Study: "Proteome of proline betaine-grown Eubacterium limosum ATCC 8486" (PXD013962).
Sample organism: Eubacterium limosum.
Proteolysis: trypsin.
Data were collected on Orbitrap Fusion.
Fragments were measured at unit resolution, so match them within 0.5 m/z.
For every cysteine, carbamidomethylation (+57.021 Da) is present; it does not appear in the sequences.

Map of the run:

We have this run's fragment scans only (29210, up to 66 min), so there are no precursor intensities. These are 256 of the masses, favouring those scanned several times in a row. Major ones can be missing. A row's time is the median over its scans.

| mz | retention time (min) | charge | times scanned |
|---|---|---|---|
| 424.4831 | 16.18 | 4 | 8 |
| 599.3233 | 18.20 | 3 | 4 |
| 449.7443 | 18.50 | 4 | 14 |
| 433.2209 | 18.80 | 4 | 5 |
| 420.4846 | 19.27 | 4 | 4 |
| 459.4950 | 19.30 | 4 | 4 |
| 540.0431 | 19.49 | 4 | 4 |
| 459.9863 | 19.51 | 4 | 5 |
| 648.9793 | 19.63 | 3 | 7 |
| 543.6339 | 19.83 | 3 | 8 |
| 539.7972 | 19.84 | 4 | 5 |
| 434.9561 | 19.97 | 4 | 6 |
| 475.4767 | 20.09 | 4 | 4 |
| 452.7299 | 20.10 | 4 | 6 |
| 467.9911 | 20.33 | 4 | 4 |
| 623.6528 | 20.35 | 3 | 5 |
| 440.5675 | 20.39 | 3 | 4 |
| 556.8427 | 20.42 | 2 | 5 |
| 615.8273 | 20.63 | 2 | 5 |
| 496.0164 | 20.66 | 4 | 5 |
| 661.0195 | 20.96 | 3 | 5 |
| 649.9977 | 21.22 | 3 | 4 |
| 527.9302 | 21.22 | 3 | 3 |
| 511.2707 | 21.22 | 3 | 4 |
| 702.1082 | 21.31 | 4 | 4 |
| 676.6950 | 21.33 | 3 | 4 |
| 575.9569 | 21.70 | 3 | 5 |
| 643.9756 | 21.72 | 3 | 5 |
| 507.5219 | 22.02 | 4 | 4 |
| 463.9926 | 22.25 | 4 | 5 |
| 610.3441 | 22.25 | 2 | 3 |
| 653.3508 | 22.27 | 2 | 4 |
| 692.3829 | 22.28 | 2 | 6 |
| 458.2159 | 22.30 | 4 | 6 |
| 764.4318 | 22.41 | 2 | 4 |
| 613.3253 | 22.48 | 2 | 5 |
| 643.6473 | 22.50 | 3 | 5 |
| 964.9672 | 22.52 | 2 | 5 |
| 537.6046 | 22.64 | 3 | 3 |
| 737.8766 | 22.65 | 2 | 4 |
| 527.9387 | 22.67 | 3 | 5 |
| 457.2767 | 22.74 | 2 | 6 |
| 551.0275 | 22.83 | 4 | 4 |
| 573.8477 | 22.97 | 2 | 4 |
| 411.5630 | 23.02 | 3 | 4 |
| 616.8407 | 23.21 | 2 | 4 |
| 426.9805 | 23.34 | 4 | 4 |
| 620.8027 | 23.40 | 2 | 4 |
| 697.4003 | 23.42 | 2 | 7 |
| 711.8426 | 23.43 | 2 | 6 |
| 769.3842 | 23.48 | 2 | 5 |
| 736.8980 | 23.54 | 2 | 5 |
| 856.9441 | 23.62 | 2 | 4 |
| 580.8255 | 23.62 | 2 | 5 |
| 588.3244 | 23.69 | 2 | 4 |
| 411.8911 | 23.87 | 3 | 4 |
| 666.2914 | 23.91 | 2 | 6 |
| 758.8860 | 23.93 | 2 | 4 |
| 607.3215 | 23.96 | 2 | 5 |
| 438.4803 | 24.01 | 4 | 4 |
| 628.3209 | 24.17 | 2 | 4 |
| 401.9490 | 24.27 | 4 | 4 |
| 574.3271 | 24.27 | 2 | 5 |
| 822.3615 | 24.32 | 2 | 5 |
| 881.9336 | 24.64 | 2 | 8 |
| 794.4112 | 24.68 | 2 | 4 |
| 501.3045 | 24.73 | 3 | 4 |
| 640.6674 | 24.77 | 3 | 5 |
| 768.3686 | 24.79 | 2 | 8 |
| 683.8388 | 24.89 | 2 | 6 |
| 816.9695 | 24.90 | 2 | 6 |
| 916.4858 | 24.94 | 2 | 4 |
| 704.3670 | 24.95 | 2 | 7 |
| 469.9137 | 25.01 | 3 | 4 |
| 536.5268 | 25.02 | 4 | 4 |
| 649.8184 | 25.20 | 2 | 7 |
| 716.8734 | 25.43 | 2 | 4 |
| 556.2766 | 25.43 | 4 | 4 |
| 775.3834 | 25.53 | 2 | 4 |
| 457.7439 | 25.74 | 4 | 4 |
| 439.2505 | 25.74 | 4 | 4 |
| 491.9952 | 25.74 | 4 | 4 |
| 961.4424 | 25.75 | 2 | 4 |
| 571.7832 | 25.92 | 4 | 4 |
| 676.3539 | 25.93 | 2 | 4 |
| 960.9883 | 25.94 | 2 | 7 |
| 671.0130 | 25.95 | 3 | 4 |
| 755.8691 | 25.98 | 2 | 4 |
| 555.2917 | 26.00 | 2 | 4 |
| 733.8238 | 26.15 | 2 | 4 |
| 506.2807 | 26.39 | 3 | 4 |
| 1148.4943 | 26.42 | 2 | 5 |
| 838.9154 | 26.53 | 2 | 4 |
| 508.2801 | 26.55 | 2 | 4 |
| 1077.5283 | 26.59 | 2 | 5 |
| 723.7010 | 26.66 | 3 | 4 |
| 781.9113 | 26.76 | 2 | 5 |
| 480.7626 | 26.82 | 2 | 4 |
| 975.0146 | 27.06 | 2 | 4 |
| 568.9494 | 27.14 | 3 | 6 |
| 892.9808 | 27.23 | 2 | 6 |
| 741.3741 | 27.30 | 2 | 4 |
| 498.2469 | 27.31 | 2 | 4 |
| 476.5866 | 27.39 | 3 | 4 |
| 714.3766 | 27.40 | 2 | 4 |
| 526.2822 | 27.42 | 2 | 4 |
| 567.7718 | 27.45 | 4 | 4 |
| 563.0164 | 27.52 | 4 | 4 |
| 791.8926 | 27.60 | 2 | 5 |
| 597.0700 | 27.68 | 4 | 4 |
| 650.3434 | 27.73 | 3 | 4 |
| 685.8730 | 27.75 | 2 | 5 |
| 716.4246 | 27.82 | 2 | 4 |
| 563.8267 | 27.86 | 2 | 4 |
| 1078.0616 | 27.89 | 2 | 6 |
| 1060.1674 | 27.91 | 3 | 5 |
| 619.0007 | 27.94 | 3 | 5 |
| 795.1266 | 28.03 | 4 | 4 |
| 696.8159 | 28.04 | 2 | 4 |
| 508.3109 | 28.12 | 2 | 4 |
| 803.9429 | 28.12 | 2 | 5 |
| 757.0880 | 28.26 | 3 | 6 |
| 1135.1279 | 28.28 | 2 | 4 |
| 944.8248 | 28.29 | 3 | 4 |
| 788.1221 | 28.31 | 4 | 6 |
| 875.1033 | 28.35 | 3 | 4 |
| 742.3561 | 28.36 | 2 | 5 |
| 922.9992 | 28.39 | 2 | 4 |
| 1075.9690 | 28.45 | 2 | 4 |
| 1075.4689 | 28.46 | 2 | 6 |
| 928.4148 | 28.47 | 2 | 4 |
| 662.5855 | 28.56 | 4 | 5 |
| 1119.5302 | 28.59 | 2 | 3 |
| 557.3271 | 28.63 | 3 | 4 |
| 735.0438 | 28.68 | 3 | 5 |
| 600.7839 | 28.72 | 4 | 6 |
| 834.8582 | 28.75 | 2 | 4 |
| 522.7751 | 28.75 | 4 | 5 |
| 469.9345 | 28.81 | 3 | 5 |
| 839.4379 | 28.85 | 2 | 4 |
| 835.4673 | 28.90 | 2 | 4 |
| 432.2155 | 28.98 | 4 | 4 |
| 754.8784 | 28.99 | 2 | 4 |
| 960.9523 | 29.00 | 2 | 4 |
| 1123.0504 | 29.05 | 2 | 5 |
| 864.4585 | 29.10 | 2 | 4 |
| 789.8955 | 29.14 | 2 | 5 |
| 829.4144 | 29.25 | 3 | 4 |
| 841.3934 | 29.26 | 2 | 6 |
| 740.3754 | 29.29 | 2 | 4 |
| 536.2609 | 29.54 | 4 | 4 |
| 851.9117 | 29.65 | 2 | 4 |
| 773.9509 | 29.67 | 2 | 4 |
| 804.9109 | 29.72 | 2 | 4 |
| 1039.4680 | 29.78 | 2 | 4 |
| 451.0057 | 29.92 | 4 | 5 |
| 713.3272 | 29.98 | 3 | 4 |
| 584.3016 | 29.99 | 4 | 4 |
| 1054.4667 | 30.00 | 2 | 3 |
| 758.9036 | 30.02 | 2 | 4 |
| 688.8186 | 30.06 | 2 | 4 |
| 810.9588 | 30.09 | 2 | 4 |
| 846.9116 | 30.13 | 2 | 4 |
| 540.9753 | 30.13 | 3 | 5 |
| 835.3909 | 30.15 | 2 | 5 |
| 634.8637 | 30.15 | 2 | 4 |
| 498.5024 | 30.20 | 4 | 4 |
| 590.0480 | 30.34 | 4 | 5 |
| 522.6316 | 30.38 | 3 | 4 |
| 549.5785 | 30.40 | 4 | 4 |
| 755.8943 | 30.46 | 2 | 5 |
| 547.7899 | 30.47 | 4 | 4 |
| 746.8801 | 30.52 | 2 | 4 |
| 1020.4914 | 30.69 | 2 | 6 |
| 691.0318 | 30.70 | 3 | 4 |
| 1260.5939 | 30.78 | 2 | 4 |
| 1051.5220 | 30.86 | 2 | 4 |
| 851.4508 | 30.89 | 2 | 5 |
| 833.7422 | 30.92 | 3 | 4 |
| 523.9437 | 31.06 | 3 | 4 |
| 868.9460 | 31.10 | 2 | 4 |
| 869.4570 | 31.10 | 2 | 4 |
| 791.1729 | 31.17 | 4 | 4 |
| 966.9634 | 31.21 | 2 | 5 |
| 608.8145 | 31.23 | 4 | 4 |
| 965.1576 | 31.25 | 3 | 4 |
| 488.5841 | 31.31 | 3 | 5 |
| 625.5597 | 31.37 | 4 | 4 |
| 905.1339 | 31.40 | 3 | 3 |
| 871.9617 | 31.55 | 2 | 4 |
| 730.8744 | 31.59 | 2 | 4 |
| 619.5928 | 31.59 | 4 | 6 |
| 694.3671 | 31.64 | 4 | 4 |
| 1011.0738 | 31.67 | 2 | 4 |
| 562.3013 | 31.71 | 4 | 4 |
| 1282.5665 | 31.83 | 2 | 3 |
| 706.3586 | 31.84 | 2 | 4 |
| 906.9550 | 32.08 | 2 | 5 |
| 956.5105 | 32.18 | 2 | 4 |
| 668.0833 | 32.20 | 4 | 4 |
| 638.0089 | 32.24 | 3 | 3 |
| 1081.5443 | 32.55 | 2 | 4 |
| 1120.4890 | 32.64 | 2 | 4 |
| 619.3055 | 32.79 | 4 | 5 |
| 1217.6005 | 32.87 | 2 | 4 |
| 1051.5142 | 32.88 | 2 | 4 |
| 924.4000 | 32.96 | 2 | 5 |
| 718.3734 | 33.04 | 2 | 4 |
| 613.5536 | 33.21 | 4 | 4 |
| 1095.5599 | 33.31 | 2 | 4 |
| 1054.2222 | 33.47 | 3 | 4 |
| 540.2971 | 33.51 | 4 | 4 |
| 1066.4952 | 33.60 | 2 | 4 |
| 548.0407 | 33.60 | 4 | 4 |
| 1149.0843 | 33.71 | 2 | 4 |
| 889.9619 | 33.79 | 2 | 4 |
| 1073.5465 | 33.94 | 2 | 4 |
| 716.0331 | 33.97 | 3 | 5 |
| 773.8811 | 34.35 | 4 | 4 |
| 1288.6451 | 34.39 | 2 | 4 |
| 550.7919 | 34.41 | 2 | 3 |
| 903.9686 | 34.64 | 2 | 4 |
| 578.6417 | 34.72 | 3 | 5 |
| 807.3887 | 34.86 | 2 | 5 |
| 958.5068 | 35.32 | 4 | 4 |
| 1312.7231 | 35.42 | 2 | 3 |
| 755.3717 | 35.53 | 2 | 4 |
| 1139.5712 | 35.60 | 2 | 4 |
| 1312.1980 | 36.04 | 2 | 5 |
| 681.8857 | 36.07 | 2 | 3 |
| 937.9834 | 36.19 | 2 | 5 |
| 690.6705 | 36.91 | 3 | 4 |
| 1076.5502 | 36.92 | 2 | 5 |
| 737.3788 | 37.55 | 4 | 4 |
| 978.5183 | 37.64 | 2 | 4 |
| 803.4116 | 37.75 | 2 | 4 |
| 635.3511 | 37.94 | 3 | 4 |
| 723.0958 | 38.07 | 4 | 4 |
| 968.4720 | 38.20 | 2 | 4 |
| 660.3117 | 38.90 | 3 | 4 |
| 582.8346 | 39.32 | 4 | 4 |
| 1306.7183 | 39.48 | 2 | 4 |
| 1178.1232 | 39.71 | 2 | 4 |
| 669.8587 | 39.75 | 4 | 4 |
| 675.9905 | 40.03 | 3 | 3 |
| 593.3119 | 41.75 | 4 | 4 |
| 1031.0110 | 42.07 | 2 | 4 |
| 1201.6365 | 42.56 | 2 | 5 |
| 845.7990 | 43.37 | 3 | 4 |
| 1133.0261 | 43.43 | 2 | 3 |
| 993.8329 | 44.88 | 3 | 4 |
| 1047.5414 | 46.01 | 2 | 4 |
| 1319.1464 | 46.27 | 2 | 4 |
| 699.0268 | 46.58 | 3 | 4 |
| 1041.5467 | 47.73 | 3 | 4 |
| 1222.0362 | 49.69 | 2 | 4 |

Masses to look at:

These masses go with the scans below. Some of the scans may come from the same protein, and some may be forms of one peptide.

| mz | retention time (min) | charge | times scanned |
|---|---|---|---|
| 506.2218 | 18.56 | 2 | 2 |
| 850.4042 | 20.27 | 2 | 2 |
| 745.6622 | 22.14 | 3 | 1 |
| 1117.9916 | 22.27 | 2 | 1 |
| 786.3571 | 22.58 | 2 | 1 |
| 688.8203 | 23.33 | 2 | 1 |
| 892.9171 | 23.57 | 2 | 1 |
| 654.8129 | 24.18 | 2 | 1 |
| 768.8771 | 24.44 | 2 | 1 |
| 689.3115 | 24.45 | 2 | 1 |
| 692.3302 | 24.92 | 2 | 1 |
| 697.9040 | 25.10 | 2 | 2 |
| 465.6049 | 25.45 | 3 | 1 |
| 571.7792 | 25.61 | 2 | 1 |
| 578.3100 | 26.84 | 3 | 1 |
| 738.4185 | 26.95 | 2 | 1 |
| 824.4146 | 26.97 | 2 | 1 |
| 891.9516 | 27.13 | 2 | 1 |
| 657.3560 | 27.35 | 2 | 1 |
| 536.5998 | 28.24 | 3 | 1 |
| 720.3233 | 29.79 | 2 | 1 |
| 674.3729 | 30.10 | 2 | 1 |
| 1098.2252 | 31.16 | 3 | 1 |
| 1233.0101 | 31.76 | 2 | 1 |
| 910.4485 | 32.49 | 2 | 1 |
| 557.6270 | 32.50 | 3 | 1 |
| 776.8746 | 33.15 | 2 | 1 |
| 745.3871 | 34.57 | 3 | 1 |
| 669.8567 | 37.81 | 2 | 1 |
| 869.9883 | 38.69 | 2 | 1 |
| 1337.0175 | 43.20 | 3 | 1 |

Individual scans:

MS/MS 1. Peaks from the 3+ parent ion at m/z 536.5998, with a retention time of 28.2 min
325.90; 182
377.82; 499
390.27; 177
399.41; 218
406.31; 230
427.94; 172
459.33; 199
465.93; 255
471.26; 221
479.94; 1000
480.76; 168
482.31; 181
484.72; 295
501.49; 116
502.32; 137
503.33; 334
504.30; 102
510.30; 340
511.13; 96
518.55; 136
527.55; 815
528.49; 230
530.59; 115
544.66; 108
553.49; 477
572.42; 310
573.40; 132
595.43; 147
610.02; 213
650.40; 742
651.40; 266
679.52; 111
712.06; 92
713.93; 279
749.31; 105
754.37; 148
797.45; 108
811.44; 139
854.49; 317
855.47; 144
Labelled peaks: 390.27 y(3), 503.33 y(4), 650.40 y(5), 325.90 y(5) 2+, 797.45 y(6), 399.41 y(6) 2+, 854.49 y(7), 427.94 y(7) 2+, 679.52 y(11) 2+, 754.37 b(6), 377.82 b(6) 2+, 811.44 b(7), 406.31 b(7) 2+, 479.94 b(8) 2+, 553.49 b(9) 2+, 610.02 b(10) 2+, 504.30 y(4) iso1, 651.40 y(5) iso1, 855.47 y(7) iso1
Rank 1: LHPDYQGFFINEK
Probability correct: 99%
Competing matches: none found

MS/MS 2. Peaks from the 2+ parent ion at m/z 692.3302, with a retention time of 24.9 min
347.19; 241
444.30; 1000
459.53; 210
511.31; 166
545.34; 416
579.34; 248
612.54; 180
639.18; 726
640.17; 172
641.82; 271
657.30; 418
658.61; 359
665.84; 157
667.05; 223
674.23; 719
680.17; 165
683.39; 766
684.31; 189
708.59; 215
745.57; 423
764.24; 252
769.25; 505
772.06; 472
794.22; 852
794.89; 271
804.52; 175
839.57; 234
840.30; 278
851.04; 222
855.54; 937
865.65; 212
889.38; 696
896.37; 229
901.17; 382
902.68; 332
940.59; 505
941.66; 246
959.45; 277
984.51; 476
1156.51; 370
Labelled peaks: 347.19 y(3), 444.30 y(4), 545.34 y(5), 855.54 y(7), 984.51 y(8), 839.57 b(7), 940.59 b(8), 511.31 b(5)-H2O, 683.39 p-H2O 2+, 941.66 b(8) iso1
Rank 1: LTNAEYFTPN[Deamidated]GR
Probability correct: 70%
Competing matches: none of these, 30%

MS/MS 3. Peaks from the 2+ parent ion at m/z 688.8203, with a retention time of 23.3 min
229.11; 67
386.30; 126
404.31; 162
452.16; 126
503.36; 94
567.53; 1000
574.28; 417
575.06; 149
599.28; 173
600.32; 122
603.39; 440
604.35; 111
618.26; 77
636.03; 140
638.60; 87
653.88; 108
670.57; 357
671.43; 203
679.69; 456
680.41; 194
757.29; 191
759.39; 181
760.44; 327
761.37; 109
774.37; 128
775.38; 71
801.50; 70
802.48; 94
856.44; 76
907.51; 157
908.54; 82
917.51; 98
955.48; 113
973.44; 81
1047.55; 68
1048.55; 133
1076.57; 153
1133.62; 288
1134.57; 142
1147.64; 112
Labelled peaks: 404.31 y(3), 503.36 y(4), 574.28 y(5), 760.44 y(7), 907.51 y(8), 1133.62 y(10), 567.53 y(10) 2+, 973.44 b(9), 386.30 y(3)-H2O, 452.16 b(4)-H2O, 599.28 b(5)-H2O, 856.44 b(8)-H2O, 955.48 b(9)-H2O, 679.69 p-H2O 2+, 761.37 y(7) iso1, 908.54 y(8) iso1, 1134.57 y(10) iso1
Rank 1: ENPEFADAVEQK
Probability correct: 99%
Competing matches: none found

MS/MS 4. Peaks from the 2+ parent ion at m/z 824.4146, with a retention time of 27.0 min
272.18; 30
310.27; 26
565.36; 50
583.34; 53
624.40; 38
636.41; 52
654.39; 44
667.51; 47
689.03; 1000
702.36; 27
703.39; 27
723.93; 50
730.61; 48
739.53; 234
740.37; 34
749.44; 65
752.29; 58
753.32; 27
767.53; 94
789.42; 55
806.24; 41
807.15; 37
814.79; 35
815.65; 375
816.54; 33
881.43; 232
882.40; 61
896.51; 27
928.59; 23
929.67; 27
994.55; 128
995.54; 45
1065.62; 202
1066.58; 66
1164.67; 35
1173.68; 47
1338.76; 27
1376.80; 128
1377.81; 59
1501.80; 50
Labelled peaks: 310.27 y(2), 624.40 y(5), 752.29 y(6), 881.43 y(7), 994.55 y(8), 1065.62 y(9), 1164.67 y(10), 1376.80 y(12), 689.03 y(12) 2+, 272.18 b(3), 583.34 b(6), 654.39 b(7), 767.53 b(8), 896.51 b(9), 1338.76 b(13), 1501.80 b(14), 565.36 b(6)-H2O, 636.41 b(7)-H2O, 749.44 b(8)-H2O, 739.53 y(13) 2+ or a(8), 815.65 p-H2O 2+, 753.32 y(6) iso1, 882.40 y(7) iso1, 995.54 y(8) iso1, 1066.58 y(9) iso1, 1377.81 y(12) iso1
Rank 1: GLTPDVAIEQNEAYK
Probability correct: 99%
Competing matches: none found

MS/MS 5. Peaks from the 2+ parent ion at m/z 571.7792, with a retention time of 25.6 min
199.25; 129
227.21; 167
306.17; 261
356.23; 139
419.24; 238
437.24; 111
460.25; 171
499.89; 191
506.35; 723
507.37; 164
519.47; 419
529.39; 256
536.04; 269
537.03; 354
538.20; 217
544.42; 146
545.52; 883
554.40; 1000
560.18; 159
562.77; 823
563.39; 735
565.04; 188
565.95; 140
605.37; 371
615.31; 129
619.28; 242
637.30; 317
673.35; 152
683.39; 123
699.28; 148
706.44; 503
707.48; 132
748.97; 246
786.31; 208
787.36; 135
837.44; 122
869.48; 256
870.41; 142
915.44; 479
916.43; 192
Labelled peaks: 306.17 y(2), 419.24 y(3), 506.35 y(4), 605.37 y(5), 706.44 y(6), 869.48 y(7), 499.89 y(8) 2+, 437.24 b(4), 637.30 b(6), 837.44 b(8), 619.28 b(6)-H2O, 562.77 p-H2O 2+, 507.37 y(4) iso1, 707.48 y(6) iso1, 870.41 y(7) iso1
Rank 1: GSEYTVSLMR
Probability correct: 99%
Competing matches: none found

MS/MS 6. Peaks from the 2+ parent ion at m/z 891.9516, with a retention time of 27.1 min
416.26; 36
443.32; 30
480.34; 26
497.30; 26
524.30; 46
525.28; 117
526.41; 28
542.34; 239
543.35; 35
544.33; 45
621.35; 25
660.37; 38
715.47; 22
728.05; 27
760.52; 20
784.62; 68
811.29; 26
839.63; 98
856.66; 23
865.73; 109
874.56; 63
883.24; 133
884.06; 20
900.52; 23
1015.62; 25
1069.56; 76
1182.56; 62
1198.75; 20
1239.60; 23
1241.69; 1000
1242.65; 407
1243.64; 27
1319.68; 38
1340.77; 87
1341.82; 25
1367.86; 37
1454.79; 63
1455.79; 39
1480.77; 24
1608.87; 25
Labelled peaks: 416.26 y(3), 544.33 y(4), 900.52 y(7), 1015.62 y(8), 1241.69 y(10), 1340.77 y(11), 1454.79 y(12), 728.05 y(12) 2+, 784.62 y(13) 2+, 443.32 b(4), 542.34 b(5), 1239.60 b(11), 1480.77 b(13), 1608.87 b(14), 524.30 b(5)-H2O, 525.28 b(5)-NH3, 883.24 p-H2O 2+, 543.35 b(5) iso1, 1242.65 y(10) iso1, 1341.82 y(11) iso1, 1455.79 y(12) iso1
Rank 1: NTLNVPEDQDLQLQR
Probability correct: 99%
Competing matches: none found

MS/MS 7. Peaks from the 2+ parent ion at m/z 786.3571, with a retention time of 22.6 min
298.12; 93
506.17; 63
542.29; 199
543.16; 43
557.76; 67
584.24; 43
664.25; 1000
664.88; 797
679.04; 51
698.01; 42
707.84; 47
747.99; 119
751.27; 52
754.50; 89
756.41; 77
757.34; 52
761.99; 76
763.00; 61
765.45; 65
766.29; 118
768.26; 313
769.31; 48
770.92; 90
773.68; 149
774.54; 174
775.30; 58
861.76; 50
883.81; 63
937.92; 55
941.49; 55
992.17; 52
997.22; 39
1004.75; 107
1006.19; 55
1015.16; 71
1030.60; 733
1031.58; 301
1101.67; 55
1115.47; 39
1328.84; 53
Labelled peaks: 1030.60 y(10), 1101.67 y(11), 664.25 y(13) 2+, 542.29 b(5), 768.26 b(7), 543.16 b(5) iso1, 769.31 b(7) iso1, 1031.58 y(10) iso1
Rank 1: DEPEAPEEGSEALAK
Probability correct: 90%
Competing matches: none found

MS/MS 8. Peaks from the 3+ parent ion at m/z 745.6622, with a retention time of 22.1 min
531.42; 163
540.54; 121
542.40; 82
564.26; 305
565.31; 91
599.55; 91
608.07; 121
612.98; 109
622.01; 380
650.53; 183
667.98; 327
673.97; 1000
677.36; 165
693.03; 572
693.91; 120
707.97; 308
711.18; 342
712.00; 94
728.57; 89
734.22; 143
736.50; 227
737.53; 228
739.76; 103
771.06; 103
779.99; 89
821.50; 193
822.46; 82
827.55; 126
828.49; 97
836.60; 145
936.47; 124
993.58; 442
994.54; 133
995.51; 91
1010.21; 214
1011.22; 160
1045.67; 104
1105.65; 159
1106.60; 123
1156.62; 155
Labelled peaks: 564.26 y(5), 677.36 y(6), 821.50 y(8), 936.47 y(9), 993.58 y(10), 1156.62 y(11), 711.18 y(13) 2+, 1010.21 y(18) 2+, 673.97 y(18) 3+, 540.54 b(9) 2+, 622.01 b(10) 2+, 650.53 b(11) 2+, 707.97 b(12) 2+, 736.50 b(13) 2+, 779.99 b(14) 2+, 836.60 b(15) 2+, 612.98 b(10)-H2O 2+, 771.06 b(14)-H2O 2+, 739.76 p-H2O 3+, 822.46 y(8) iso1, 994.54 y(10) iso1
Rank 1: TDPNHHLTYYGDGSLGCAEK
Probability correct: 99%
Competing matches: none found

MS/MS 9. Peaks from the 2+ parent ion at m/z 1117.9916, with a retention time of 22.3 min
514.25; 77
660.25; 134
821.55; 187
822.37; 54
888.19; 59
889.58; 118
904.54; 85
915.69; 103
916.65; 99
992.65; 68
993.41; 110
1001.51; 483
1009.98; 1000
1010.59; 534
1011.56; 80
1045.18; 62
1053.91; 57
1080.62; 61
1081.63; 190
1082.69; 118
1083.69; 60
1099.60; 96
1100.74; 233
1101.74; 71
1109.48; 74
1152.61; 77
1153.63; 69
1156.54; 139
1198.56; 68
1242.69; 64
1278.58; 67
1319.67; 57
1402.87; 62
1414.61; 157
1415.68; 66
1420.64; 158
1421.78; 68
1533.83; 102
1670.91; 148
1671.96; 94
The same neutral mass as scan 8, in a different charge state and at about the same time. Recurring here: that scan's y(8), y(10), y(11) and y(18) 2+.
Labelled peaks: 821.55 y(8), 993.41 y(10), 1156.54 y(11), 1319.67 y(12), 1420.64 y(13), 1533.83 y(14), 1670.91 y(15), 904.54 y(16) 2+, 1009.98 y(18) 2+, 1242.69 b(10), 1414.61 b(12), 1045.18 b(19) 2+, 1402.87 y(13)-H2O, 660.25 y(12) 2+ or y(6)-NH3, 822.37 y(8) iso1, 1415.68 b(12) iso1, 1421.78 y(13) iso1
Rank 1: TDPNHHLTYYGDGSLGCAEK
Probability correct: 99%
Competing matches: none found

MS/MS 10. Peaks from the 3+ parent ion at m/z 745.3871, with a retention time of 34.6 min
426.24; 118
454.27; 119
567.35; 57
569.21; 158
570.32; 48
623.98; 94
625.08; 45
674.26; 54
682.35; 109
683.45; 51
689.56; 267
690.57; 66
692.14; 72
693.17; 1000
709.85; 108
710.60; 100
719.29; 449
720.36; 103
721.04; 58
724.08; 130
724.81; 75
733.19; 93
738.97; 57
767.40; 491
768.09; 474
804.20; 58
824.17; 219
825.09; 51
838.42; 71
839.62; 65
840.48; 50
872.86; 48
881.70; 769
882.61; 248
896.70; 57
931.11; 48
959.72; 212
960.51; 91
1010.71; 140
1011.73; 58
Labelled peaks: 567.35 y(10) 2+, 623.98 y(11) 2+, 689.56 y(12) 2+, 767.40 y(14) 2+, 824.17 y(15) 2+, 881.70 y(16) 2+, 931.11 y(17) 2+, 959.72 y(18) 2+, 569.21 b(5)-H2O, 454.27 b(4)-H2O or y(12)-H2O 3+, 682.35 b(6)-H2O or b(13)-H2O 2+, 570.32 b(5)-H2O iso1
Rank 1: EWGVDLGVMLPIATNPHQQK via the M+1 peak
Probability correct: 99%
Competing matches: none found

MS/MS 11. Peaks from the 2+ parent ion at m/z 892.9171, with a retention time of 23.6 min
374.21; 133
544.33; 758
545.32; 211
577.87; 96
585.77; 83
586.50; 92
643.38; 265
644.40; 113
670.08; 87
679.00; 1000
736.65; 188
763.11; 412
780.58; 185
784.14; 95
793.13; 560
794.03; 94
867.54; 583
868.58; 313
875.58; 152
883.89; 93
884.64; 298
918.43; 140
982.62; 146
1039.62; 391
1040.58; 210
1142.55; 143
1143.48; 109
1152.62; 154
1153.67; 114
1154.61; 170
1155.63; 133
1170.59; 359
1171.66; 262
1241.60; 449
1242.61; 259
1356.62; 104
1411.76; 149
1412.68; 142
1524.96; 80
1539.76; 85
Labelled peaks: 374.21 y(3), 544.33 y(5), 643.38 y(6), 780.58 y(7), 867.54 y(8), 982.62 y(9), 1039.62 y(10), 1170.59 y(11), 585.77 y(11) 2+, 1356.62 y(13), 679.00 y(13) 2+, 736.65 y(14) 2+, 793.13 y(15) 2+, 918.43 b(9), 1142.55 b(11), 1241.60 b(12), 1411.76 b(14), 1539.76 b(15), 1152.62 y(11)-H2O, 670.08 y(13)-H2O 2+, 784.14 y(15)-H2O 2+, 883.89 p-H2O 2+, 545.32 y(5) iso1, 644.40 y(6) iso1, 868.58 y(8) iso1, 1040.58 y(10) iso1, 1143.48 b(11) iso1, 1171.66 y(11) iso1, 1242.61 b(12) iso1, 1412.68 b(14) iso1
Rank 1: AEIDGEMGDSHVGLQAR
Probability correct: 99%
Competing matches: none found

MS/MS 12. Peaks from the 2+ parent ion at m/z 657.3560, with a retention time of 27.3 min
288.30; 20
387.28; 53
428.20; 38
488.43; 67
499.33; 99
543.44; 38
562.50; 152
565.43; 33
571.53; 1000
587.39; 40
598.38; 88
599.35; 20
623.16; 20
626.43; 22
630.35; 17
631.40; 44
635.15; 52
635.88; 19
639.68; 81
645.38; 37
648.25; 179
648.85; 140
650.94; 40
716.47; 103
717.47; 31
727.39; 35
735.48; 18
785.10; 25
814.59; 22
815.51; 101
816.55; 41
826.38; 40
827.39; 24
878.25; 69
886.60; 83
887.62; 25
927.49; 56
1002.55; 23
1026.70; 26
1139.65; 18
Labelled peaks: 288.30 y(2), 387.28 y(3), 488.43 y(4), 587.39 y(5), 716.47 y(6), 815.51 y(7), 886.60 y(8), 571.53 y(11) 2+, 428.20 b(5), 499.33 b(6), 598.38 b(7), 727.39 b(8), 826.38 b(9), 927.49 b(10), 1139.65 b(12), 562.50 y(11)-H2O 2+, 648.25 p-H2O 2+, 599.35 b(7) iso1, 717.47 y(6) iso1, 816.55 y(7) iso1, 827.39 b(9) iso1, 887.62 y(8) iso1
Rank 1: GDPGTAVEVTVLR
Probability correct: 99%
Competing matches: none found

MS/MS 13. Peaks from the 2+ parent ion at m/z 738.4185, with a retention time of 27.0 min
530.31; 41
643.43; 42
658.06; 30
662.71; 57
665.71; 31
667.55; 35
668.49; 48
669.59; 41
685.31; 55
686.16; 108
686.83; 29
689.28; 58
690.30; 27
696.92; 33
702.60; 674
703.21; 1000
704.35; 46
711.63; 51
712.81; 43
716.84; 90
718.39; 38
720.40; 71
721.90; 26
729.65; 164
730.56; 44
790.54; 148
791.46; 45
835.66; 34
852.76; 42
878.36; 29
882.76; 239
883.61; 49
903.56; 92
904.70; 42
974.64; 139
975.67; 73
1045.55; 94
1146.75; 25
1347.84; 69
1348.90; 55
Labelled peaks: 530.31 y(4), 643.43 y(5), 790.54 y(6), 903.56 y(7), 974.64 y(8), 1045.55 y(9), 1146.75 y(10), 1347.84 y(12), 686.16 b(7), 668.49 b(7)-H2O, 729.65 p-H2O 2+, 791.46 y(6) iso1, 904.70 y(7) iso1, 975.67 y(8) iso1, 1348.90 y(12) iso1
Rank 1: KSNTAAIFINQLR
Probability correct: 99%
Competing matches: none found

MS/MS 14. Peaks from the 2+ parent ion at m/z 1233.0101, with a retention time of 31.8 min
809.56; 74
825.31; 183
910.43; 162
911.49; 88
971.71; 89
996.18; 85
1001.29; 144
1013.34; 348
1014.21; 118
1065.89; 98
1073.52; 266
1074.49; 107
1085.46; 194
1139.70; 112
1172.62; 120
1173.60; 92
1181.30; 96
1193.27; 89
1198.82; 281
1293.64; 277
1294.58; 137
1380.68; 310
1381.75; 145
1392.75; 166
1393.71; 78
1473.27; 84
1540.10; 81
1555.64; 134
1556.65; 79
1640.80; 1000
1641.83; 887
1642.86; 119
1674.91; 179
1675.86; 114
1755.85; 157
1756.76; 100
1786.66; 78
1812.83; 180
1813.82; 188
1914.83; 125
Labelled peaks: 809.56 y(6), 910.43 y(7), 1073.52 y(8), 1293.64 y(10), 1380.68 y(11), 1640.80 y(13), 1755.85 y(14), 1812.83 y(15), 1001.29 y(17) 2+, 825.31 b(8), 1085.46 b(10), 1172.62 b(11), 1392.75 b(13), 1555.64 b(14), 1914.83 b(17), 911.49 y(7) iso1, 1074.49 y(8) iso1, 1173.60 b(11) iso1, 1294.58 y(10) iso1, 1381.75 y(11) iso1, 1393.71 b(13) iso1, 1556.65 b(14) iso1, 1641.83 y(13) iso1, 1756.76 y(14) iso1, 1813.82 y(15) iso1
Rank 1: GMFESTGDPYSGYYTEEEFQK
Probability correct: 99%
Competing matches: none found

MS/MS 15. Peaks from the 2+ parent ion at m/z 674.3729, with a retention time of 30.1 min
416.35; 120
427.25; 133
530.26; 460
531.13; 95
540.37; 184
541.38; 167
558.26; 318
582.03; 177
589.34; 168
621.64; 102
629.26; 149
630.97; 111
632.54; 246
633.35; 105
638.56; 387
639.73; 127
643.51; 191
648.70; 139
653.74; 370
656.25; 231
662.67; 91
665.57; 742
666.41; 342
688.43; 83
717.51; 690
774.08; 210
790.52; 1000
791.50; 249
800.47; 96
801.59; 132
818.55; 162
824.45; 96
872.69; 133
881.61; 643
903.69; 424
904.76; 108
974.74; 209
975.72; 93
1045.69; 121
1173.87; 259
Relative to scan 13, the neutral mass is about 128.09 Da lighter. The peaks in common include that scan's y(4), y(5), y(6), y(7), y(8) and y(9). Shifted by that mass: scan 13's b(7) to 558.26 (b(6) here).
Labelled peaks: 416.35 y(3), 530.26 y(4), 643.51 y(5), 790.52 y(6), 903.69 y(7), 974.74 y(8), 1045.69 y(9), 630.97 y(11) 2+, 558.26 b(6), 818.55 b(8), 1173.87 b(11), 427.25 b(5)-H2O, 540.37 b(6)-H2O, 688.43 b(7)-NH3, 800.47 b(8)-H2O, 801.59 b(8)-NH3, 665.57 p-H2O 2+, 531.13 y(4) iso1, 791.50 y(6) iso1, 904.76 y(7) iso1, 975.72 y(8) iso1
Rank 1: SNTAAIFINQLR
Probability correct: 99%
Competing matches: none found

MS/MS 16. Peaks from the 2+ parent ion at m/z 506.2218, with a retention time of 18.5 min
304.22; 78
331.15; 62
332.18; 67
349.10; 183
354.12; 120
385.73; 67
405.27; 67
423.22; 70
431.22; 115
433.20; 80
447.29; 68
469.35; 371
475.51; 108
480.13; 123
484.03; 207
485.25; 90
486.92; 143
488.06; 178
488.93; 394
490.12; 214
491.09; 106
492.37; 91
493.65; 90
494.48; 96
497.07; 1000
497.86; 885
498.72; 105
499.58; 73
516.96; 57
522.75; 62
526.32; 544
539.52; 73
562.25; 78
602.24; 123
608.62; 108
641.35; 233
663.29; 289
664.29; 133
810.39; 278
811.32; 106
Labelled peaks: 304.22 y(2), 663.29 y(5), 810.39 y(6), 349.10 b(3), 331.15 b(3)-H2O, 497.07 p-H2O 2+, 664.29 y(5) iso1, 811.32 y(6) iso1
Rank 1: NSFTEEER
Probability correct: 99%
Competing matches: none found

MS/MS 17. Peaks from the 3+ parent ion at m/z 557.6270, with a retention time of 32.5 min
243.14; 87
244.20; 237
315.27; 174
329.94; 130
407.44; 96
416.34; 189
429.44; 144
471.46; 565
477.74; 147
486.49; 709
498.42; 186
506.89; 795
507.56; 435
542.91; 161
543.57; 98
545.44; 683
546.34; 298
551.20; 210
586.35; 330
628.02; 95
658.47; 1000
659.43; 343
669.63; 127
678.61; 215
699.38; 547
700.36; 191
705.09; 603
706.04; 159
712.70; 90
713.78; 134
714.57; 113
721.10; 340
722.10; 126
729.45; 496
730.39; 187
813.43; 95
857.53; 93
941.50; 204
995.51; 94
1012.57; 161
Labelled peaks: 244.20 y(2), 315.27 y(3), 416.34 y(4), 545.44 y(5), 658.47 y(6), 329.94 y(6) 2+, 729.45 y(7), 857.53 y(8), 429.44 y(8) 2+, 486.49 y(9) 2+, 542.91 y(10) 2+, 586.35 b(5), 699.38 b(6), 813.43 b(7), 407.44 b(7) 2+, 941.50 b(8), 471.46 b(8) 2+, 1012.57 b(9), 506.89 b(9) 2+, 628.02 b(11) 2+, 678.61 b(12) 2+, 713.78 b(13) 2+, 995.51 b(9)-NH3, 669.63 b(12)-H2O 2+, 705.09 b(13)-H2O 2+, 546.34 y(5) iso1, 659.43 y(6) iso1, 700.36 b(6) iso1, 730.39 y(7) iso1
Rank 1: IDEDLLNQALETAPK via the M+1 peak
Probability correct: 90%
Competing matches: none found

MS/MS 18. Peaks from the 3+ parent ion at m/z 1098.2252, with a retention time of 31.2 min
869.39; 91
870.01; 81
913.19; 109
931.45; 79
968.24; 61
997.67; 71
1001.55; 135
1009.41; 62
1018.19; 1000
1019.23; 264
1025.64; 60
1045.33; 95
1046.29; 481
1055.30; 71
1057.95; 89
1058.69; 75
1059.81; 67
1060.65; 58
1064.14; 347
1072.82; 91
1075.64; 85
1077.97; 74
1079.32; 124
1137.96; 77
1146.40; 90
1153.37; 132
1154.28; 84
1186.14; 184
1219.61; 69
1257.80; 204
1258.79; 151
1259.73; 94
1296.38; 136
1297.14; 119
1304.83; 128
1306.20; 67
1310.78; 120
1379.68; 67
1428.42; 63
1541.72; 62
Labelled peaks: 1001.55 y(9), 1310.78 y(12), 869.39 y(16) 2+, 913.19 y(17) 2+, 1018.19 y(19) 2+, 1075.64 y(20) 2+, 1304.83 y(24) 2+, 1257.80 b(11), 1146.40 b(21) 2+, 1258.79 b(11) iso1
Rank 1: KLPVVFHTGYDPISPGCIHATPEAVVEMAR via the M+1 peak
Probability correct: 40%
Competing matches: none of these, 60%

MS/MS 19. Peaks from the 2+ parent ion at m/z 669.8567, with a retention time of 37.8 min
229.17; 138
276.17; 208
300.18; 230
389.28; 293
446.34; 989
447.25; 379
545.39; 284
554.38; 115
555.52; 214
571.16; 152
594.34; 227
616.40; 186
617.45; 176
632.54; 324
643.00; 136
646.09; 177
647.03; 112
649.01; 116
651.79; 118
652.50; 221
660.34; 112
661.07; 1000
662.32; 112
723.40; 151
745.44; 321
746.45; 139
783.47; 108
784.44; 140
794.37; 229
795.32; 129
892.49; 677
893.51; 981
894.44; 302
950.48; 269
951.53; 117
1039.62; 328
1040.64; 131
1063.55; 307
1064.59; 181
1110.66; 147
Labelled peaks: 276.17 y(2), 389.28 y(3), 446.34 y(4), 545.39 y(5), 616.40 y(6), 745.44 y(7), 892.49 y(8), 1039.62 y(9), 1110.66 y(10), 229.17 b(2), 300.18 b(3), 594.34 b(5), 723.40 b(6), 794.37 b(7), 893.51 b(8), 950.48 b(9), 1063.55 b(10), 661.07 p-H2O 2+, 746.45 y(7) iso1, 795.32 b(7) iso1, 894.44 b(8) iso1, 951.53 b(9) iso1, 1040.64 y(9) iso1, 1064.59 b(10) iso1
Rank 1: DLAFFEAVGLTR
Probability correct: 99%
Competing matches: none found

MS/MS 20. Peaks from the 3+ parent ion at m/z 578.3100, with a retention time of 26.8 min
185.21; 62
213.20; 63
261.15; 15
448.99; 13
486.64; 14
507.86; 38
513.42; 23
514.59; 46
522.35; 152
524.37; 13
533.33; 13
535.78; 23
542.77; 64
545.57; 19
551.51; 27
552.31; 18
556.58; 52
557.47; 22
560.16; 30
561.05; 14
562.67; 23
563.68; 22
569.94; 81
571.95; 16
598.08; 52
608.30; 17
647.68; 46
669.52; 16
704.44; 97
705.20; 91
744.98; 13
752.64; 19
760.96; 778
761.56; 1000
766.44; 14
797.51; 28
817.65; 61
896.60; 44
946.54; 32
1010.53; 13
Labelled peaks: 560.16 y(5), 598.08 y(11) 2+, 647.68 y(12) 2+, 704.44 y(13) 2+, 760.96 y(14) 2+, 507.86 y(14) 3+, 817.65 y(15) 2+, 213.20 b(2), 522.35 b(5)-NH3, 542.77 b(10)-H2O 2+, 185.21 a(2), 561.05 y(5) iso1
Rank 1: VILNVDSTEMADGLKK
Probability correct: 90%
Competing matches: none found

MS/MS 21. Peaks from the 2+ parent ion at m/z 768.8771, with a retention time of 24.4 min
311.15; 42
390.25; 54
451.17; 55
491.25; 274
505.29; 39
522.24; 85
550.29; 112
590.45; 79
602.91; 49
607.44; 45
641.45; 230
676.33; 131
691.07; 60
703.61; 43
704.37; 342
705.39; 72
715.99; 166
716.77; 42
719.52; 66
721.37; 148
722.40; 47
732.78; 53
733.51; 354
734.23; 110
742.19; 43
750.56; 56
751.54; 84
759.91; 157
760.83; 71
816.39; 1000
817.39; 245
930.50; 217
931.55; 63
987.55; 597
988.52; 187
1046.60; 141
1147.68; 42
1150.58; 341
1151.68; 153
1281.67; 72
Labelled peaks: 390.25 y(4), 491.25 y(5), 590.45 y(6), 816.39 y(8), 930.50 y(9), 987.55 y(10), 1150.58 y(11), 1281.67 y(12), 641.45 y(12) 2+, 691.07 y(13) 2+, 550.29 b(5), 607.44 b(6), 721.37 b(7), 1046.60 b(10), 1147.68 b(11), 704.37 b(7)-NH3, 522.24 a(5), 759.91 p-H2O 2+, 705.39 b(7)-NH3 iso1, 722.40 b(7) iso1, 817.39 y(8) iso1, 931.55 y(9) iso1, 988.52 y(10) iso1, 1151.68 y(11) iso1
Rank 1: VGVMYGNPEVTTGGR
Probability correct: 99%
Competing matches: none found

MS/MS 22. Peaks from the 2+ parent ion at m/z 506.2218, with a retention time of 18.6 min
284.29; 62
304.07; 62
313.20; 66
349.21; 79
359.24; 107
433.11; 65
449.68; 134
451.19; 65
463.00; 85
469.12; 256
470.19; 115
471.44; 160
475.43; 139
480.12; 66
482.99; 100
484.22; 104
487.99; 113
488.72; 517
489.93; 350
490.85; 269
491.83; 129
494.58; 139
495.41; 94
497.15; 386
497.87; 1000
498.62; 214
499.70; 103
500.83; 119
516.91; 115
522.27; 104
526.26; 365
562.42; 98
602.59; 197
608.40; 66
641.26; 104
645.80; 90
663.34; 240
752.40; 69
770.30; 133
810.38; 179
The same precursor as scan 16 and at about the same time. Shared peaks include scan 16's b(3), y(2), y(5) and y(6).
Labelled peaks: 304.07 y(2), 562.42 y(4), 663.34 y(5), 810.38 y(6), 349.21 b(3), 497.15 p-H2O 2+
Rank 1: NSFTEEER
Probability correct: 99%
Competing matches: none found

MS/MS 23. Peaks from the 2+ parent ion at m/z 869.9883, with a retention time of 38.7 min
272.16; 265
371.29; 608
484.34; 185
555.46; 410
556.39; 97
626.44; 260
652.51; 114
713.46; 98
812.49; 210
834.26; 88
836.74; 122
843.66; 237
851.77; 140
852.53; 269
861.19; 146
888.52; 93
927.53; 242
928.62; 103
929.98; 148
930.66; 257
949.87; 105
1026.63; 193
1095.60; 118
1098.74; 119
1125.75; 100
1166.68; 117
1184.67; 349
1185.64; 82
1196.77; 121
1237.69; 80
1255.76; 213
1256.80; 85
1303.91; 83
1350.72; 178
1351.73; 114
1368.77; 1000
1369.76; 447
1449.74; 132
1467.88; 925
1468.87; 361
Labelled peaks: 272.16 y(2), 371.29 y(3), 484.34 y(4), 555.46 y(5), 626.44 y(6), 1026.63 y(10), 1125.75 y(11), 1196.77 y(12), 713.46 b(8), 1184.67 b(13), 1255.76 b(14), 1368.77 b(15), 1467.88 b(16), 1095.60 b(12)-H2O, 1166.68 b(13)-H2O, 1237.69 b(14)-H2O, 1350.72 b(15)-H2O, 1449.74 b(16)-H2O, 812.49 y(8) or b(9), 927.53 y(9) or b(10), 861.19 p-H2O 2+, 556.39 y(5) iso1, 1185.64 b(13) iso1, 1256.80 b(14) iso1, 1351.73 b(15)-H2O iso1, 1369.76 b(15) iso1, 1468.87 b(16) iso1
Rank 1: SGAIDVAVVDSVAALVPR
Probability correct: 99%
Competing matches: none found

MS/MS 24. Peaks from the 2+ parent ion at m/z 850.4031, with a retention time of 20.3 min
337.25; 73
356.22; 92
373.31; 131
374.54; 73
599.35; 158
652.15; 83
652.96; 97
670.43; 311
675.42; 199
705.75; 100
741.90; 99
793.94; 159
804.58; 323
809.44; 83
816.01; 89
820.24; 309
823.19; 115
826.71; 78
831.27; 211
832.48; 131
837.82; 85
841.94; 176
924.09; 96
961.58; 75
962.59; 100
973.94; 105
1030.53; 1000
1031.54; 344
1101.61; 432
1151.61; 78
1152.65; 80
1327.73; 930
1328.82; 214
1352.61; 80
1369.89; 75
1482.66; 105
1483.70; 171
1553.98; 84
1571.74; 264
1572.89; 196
Against scan 7, this peptide measures about 128.09 Da heavier. Shared peaks include scan 7's y(10) and y(11). Moved by the same mass: scan 7's b(5) to 670.43 (b(6) here).
Labelled peaks: 675.42 y(7), 804.58 y(8), 1030.53 y(10), 1101.61 y(11), 1327.73 y(13), 1571.74 y(15), 373.31 b(3), 599.35 b(5), 670.43 b(6), 1482.66 b(14), 741.90 b(14) 2+, 356.22 b(3)-NH3, 1151.61 b(11)-H2O, 1352.61 b(13)-NH3, 1031.54 y(10) iso1, 1328.82 y(13) iso1, 1572.89 y(15) iso1
Rank 1: KDEPEAPEEGSEALAK
Probability correct: 99%
Competing matches: none found

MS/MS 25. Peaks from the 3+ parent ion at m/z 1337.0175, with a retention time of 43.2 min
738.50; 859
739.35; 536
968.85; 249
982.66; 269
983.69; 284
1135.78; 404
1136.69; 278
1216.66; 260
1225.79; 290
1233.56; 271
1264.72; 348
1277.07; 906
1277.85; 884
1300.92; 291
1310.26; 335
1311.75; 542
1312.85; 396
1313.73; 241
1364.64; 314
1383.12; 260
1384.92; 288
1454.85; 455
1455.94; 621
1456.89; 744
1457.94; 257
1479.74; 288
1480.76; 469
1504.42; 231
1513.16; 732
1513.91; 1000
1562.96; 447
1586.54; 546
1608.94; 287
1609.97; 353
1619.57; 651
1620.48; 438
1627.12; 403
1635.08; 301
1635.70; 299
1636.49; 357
Labelled peaks: 738.50 y(7), 1135.78 y(11), 1364.64 y(14), 1479.74 y(15), 1608.94 y(16), 968.85 y(20) 2+, 1233.56 y(25) 2+, 1277.07 y(26) 2+, 1513.16 y(31) 2+, 1562.96 y(32) 2+, 1619.57 y(33) 2+, 982.66 b(9), 1225.79 b(11), 1454.85 b(14), 1264.72 b(25) 2+, 1635.70 b(33) 2+, 1504.42 y(31)-H2O 2+, 1383.12 y(29)-H2O 2+ or y(29)-NH3 2+, 739.35 y(7) iso1, 1136.69 y(11) iso1, 1609.97 y(16) iso1
Rank 1: LDLPMTVLVNEGTASSSEILSGAIQ[Deamidated]DTGAGQLVGTQTFGK via the M+2 peak
Probability correct: 30%
Competing matches: LDLPMTVLVNEGTASSSEILSGAIQDTGAGQLVGTQ[Deamidated]TFGK via the M+2 peak, 25%; LDLPMTVLVNEGTASSSEILSGAIQDTGAGQ[Deamidated]LVGTQTFGK via the M+2 peak, 25%; LDLPMTVLVNEGTASSSEILSGAIQDTGAGQLVGTQTFGK via the M+3 peak, 5%
Deamidation and a 13C precursor both add about 1 Da.

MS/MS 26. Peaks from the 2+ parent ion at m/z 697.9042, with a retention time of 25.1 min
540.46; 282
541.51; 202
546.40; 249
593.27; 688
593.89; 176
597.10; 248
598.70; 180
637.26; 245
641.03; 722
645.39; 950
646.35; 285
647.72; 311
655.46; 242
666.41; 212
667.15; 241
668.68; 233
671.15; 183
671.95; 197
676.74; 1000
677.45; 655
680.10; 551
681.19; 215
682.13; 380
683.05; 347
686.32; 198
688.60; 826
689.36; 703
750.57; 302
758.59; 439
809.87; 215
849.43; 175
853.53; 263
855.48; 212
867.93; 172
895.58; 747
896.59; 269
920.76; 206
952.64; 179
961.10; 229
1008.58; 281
Labelled peaks: 546.40 y(5), 645.39 y(6), 758.59 y(7), 895.58 y(8), 1008.58 y(9), 540.46 y(10) 2+, 597.10 y(11) 2+, 647.72 y(12) 2+, 750.57 b(7), 920.76 b(9), 646.35 y(6) iso1, 896.59 y(8) iso1
Rank 1: TTIALHIVAEAQK
Probability correct: 99%
Competing matches: none found

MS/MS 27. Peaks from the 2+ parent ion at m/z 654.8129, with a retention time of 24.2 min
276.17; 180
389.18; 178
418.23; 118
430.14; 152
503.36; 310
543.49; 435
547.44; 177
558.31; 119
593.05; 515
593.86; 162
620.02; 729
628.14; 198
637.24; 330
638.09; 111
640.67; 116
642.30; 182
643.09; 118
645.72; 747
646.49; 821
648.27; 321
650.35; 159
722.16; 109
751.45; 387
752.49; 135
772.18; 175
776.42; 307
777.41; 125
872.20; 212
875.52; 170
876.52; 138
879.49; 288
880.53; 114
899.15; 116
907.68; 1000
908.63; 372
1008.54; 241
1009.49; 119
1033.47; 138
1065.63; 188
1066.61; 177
Labelled peaks: 276.17 y(2), 389.18 y(3), 503.36 y(4), 650.35 y(5), 751.45 y(6), 879.49 y(7), 1008.54 y(8), 430.14 b(4), 558.31 b(5), 1033.47 b(9), 642.30 b(6)-NH3, 645.72 p-H2O 2+, 752.49 y(6) iso1, 880.53 y(7) iso1, 1009.49 y(8) iso1
Rank 1: DGQEQTFNLTR
Probability correct: 99%
Competing matches: none found

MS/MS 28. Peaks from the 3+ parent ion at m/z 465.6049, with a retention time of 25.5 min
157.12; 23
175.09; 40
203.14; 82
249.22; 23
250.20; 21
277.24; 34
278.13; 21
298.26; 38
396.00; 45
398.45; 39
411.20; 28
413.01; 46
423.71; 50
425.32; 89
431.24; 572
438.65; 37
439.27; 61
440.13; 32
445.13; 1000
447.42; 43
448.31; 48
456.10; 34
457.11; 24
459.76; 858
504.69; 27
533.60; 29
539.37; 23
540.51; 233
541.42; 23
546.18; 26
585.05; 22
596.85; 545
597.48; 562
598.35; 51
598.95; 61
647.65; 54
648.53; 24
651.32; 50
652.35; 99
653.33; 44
The same neutral mass as scan 26, in a different charge state and at about the same time. Shared peaks include that scan's y(5), y(10) 2+ and y(11) 2+.
Labelled peaks: 546.18 y(5), 448.31 y(8) 2+, 540.51 y(10) 2+, 596.85 y(11) 2+, 203.14 b(2), 425.32 b(8) 2+, 175.09 a(2), 459.76 p-H2O 3+
Rank 1: TTIALHIVAEAQK
Probability correct: 99%
Competing matches: none found

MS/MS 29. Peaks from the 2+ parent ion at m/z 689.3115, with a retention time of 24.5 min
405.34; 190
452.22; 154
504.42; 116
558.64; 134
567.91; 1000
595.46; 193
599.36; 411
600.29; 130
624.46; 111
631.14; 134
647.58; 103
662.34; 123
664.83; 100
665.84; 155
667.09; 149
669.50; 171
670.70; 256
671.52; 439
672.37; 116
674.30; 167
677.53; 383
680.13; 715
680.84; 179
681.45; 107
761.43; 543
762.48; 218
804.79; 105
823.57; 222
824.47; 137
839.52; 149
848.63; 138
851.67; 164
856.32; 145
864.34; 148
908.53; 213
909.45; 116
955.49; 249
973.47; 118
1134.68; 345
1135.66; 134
Labelled peaks: 405.34 y(3), 504.42 y(4), 761.43 y(7), 908.53 y(8), 1134.68 y(10), 567.91 y(10) 2+, 973.47 b(9), 452.22 b(4)-H2O, 599.36 b(5)-H2O, 856.32 b(8)-H2O, 955.49 b(9)-H2O, 680.13 p-H2O 2+, 762.48 y(7) iso1, 909.45 y(8) iso1, 1135.66 y(10) iso1
Rank 1: ENPEFADAVEQ[Deamidated]K
Probability correct: 98%
Competing matches: none found

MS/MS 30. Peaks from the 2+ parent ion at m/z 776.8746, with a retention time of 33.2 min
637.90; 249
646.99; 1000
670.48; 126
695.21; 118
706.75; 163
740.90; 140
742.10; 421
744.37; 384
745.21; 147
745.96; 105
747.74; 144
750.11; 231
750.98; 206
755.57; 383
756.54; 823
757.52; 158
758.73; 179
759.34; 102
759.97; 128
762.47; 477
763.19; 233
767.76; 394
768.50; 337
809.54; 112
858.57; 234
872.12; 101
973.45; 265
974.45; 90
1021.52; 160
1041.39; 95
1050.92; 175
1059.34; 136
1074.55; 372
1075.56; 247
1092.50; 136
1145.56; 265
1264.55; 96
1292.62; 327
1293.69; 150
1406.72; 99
Labelled peaks: 744.37 y(7), 858.57 y(8), 973.45 y(9), 1074.55 y(10), 1145.56 y(11), 1292.62 y(12), 646.99 y(12) 2+, 809.54 b(7), 1092.50 b(9), 1264.55 b(11), 1406.72 b(13), 767.76 p-H2O 2+, 745.21 y(7) iso1, 974.45 y(9) iso1, 1293.69 y(12) iso1
Rank 1: FIFATDNPWGDAAK
Probability correct: 99%
Competing matches: none found

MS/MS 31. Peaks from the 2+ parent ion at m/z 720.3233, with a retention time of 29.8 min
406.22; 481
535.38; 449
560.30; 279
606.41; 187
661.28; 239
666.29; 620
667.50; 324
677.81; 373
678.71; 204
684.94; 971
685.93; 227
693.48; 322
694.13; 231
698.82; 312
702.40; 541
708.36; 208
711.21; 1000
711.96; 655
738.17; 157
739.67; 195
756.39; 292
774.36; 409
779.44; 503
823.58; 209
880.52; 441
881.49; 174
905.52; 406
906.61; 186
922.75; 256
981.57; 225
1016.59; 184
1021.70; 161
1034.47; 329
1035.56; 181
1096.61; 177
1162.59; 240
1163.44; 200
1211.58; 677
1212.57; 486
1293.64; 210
Labelled peaks: 406.22 y(4), 535.38 y(5), 666.29 y(6), 779.44 y(7), 880.52 y(8), 981.57 y(9), 1096.61 y(10), 1211.58 y(11), 606.41 y(11) 2+, 560.30 b(5), 661.28 b(6), 774.36 b(7), 905.52 b(8), 1034.47 b(9), 1162.59 b(11), 1293.64 b(12), 756.39 b(7)-H2O, 711.21 p-H2O 2+, 881.49 y(8) iso1, 906.61 b(8) iso1, 1035.56 b(9) iso1, 1163.44 b(11) iso1, 1212.57 y(11) iso1
Rank 1: DIDDTTLMEGAMK
Probability correct: 99%
Competing matches: none found

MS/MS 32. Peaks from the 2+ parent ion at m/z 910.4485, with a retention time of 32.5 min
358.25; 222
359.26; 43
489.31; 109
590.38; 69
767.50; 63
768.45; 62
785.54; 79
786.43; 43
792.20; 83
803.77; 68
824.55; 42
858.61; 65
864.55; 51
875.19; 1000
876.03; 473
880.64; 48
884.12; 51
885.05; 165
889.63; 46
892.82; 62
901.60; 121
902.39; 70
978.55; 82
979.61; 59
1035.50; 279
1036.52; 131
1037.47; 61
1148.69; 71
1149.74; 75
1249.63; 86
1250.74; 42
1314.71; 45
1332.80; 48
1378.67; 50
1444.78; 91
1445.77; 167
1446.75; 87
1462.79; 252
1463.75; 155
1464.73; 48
Labelled peaks: 358.25 y(3), 489.31 y(4), 590.38 y(5), 978.55 y(8), 1035.50 y(9), 1148.69 y(10), 1249.63 y(11), 1378.67 y(12), 785.54 b(7), 1462.79 b(13), 767.50 b(7)-H2O, 824.55 b(8)-H2O, 1314.71 b(12)-NH3, 1444.78 b(13)-H2O, 1445.77 b(13)-NH3, 901.60 p-H2O 2+, 359.26 y(3) iso1, 786.43 b(7) iso1, 979.61 y(8) iso1, 1036.52 y(9) iso1, 1250.74 y(11) iso1, 1446.75 b(13)-NH3 iso1, 1463.75 b(13) iso1
Rank 1: TLLNETIGDSWTMPNK
Probability correct: 99%
Competing matches: none found

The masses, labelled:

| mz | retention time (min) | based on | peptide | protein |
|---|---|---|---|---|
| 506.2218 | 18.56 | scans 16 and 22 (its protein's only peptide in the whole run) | NSFTEEER | Flavodoxin domain-containing protein (A0AAC9QX57) (rests on one peptide) |
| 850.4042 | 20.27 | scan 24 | KDEPEAPEEGSEALAK | recA |
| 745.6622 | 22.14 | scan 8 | TDPNHHLTYYGDGSLGCAEK | Amidohydrolase family protein (A0ABT5UJ80) |
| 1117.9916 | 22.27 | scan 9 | TDPNHHLTYYGDGSLGCAEK | Amidohydrolase family protein (A0ABT5UJ80) |
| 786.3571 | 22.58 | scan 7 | DEPEAPEEGSEALAK | recA |
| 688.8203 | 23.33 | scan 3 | ENPEFADAVEQK | recA |
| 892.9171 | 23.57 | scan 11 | AEIDGEMGDSHVGLQAR | recA |
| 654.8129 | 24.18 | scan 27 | DGQEQTFNLTR | Carboxyl-terminal protease (A0AAC9QVR0) |
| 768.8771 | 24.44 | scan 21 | VGVMYGNPEVTTGGR | recA |
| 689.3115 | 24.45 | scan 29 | ENPEFADAVEQ[Deamidated]K | recA |
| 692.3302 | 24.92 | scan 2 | LTNAEYFTPN[Deamidated]GR (uncertain) | Carboxyl-terminal protease (A0AAC9QVR0), if the peptide is right |
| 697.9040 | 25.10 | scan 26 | TTIALHIVAEAQK | recA |
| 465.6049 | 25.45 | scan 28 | TTIALHIVAEAQK | recA |
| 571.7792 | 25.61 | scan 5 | GSEYTVSLMR | Carboxyl-terminal protease (A0AAC9QVR0) |
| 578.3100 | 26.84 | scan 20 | VILNVDSTEMADGLKK | Carboxyl-terminal protease (A0AAC9QVR0) |
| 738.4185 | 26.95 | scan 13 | KSNTAAIFINQLR | recA |
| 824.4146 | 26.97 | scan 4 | GLTPDVAIEQNEAYK | Carboxyl-terminal protease (A0AAC9QVR0) |
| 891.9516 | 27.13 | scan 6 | NTLNVPEDQDLQLQR | Carboxyl-terminal protease (A0AAC9QVR0) |
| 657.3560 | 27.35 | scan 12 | GDPGTAVEVTVLR | Carboxyl-terminal protease (A0AAC9QVR0) |
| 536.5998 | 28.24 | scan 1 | LHPDYQGFFINEK | Amidohydrolase family protein (A0ABT5UJ80) |
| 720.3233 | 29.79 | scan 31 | DIDDTTLMEGAMK | Carboxyl-terminal protease (A0AAC9QVR0) |
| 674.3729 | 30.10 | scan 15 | SNTAAIFINQLR | recA |
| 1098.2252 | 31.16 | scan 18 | KLPVVFHTGYDPISPGCIHATPEAVVEMAR via the M+1 peak (only a guess) | Amidohydrolase family protein (A0ABT5UJ80), if the peptide is right |
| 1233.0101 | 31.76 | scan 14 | GMFESTGDPYSGYYTEEEFQK | Carboxyl-terminal protease (A0AAC9QVR0) |
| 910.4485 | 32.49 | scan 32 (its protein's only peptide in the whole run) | TLLNETIGDSWTMPNK | Alpha-1,4 glucan phosphorylase (A0AAC9QTC6) (rests on one peptide) |
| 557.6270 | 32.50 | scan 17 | IDEDLLNQALETAPK via the M+1 peak | mtpB |
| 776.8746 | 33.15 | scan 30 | FIFATDNPWGDAAK | Amidohydrolase family protein (A0ABT5UJ80) |
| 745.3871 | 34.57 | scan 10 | EWGVDLGVMLPIATNPHQQK via the M+1 peak | Amidohydrolase family protein (A0ABT5UJ80) |
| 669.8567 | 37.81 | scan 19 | DLAFFEAVGLTR | Amidohydrolase family protein (A0ABT5UJ80) |
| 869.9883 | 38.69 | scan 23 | SGAIDVAVVDSVAALVPR | recA |
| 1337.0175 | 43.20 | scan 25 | LDLPMTVLVNEGTASSSEILSGAIQ[Deamidated]DTGAGQLVGTQTFGK via the M+2 peak (uncertain) | Carboxyl-terminal protease (A0AAC9QVR0) |

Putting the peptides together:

- Scans 1, 8, 9, 10, 19 and 30: 5 peptides of Amidohydrolase family protein (PTZ04_01675, A0ABT5UJ80). These scans cover residues 25-44, 48-67, 113-125 and 226-251 of its 268 residues. Scan 18 may belong here too.
- Scans 3, 7, 11, 13, 15, 21, 23, 24, 26, 28 and 29: 9 peptides of Protein RecA (recA, A0ABT5UK38). These scans cover residues 88-100, 150-184, 199-211, 214-228, 326-337 and 345-360 of its 386 residues.
- Scans 4, 5, 6, 12, 14, 20, 25, 27 and 31: 9 peptides of Carboxyl-terminal protease (B2M23_14155, A0AAC9QVR0). These scans cover residues 39-54, 69-102, 160-193, 289-328 and 362-391 of its 399 residues. Scan 2 may belong here too.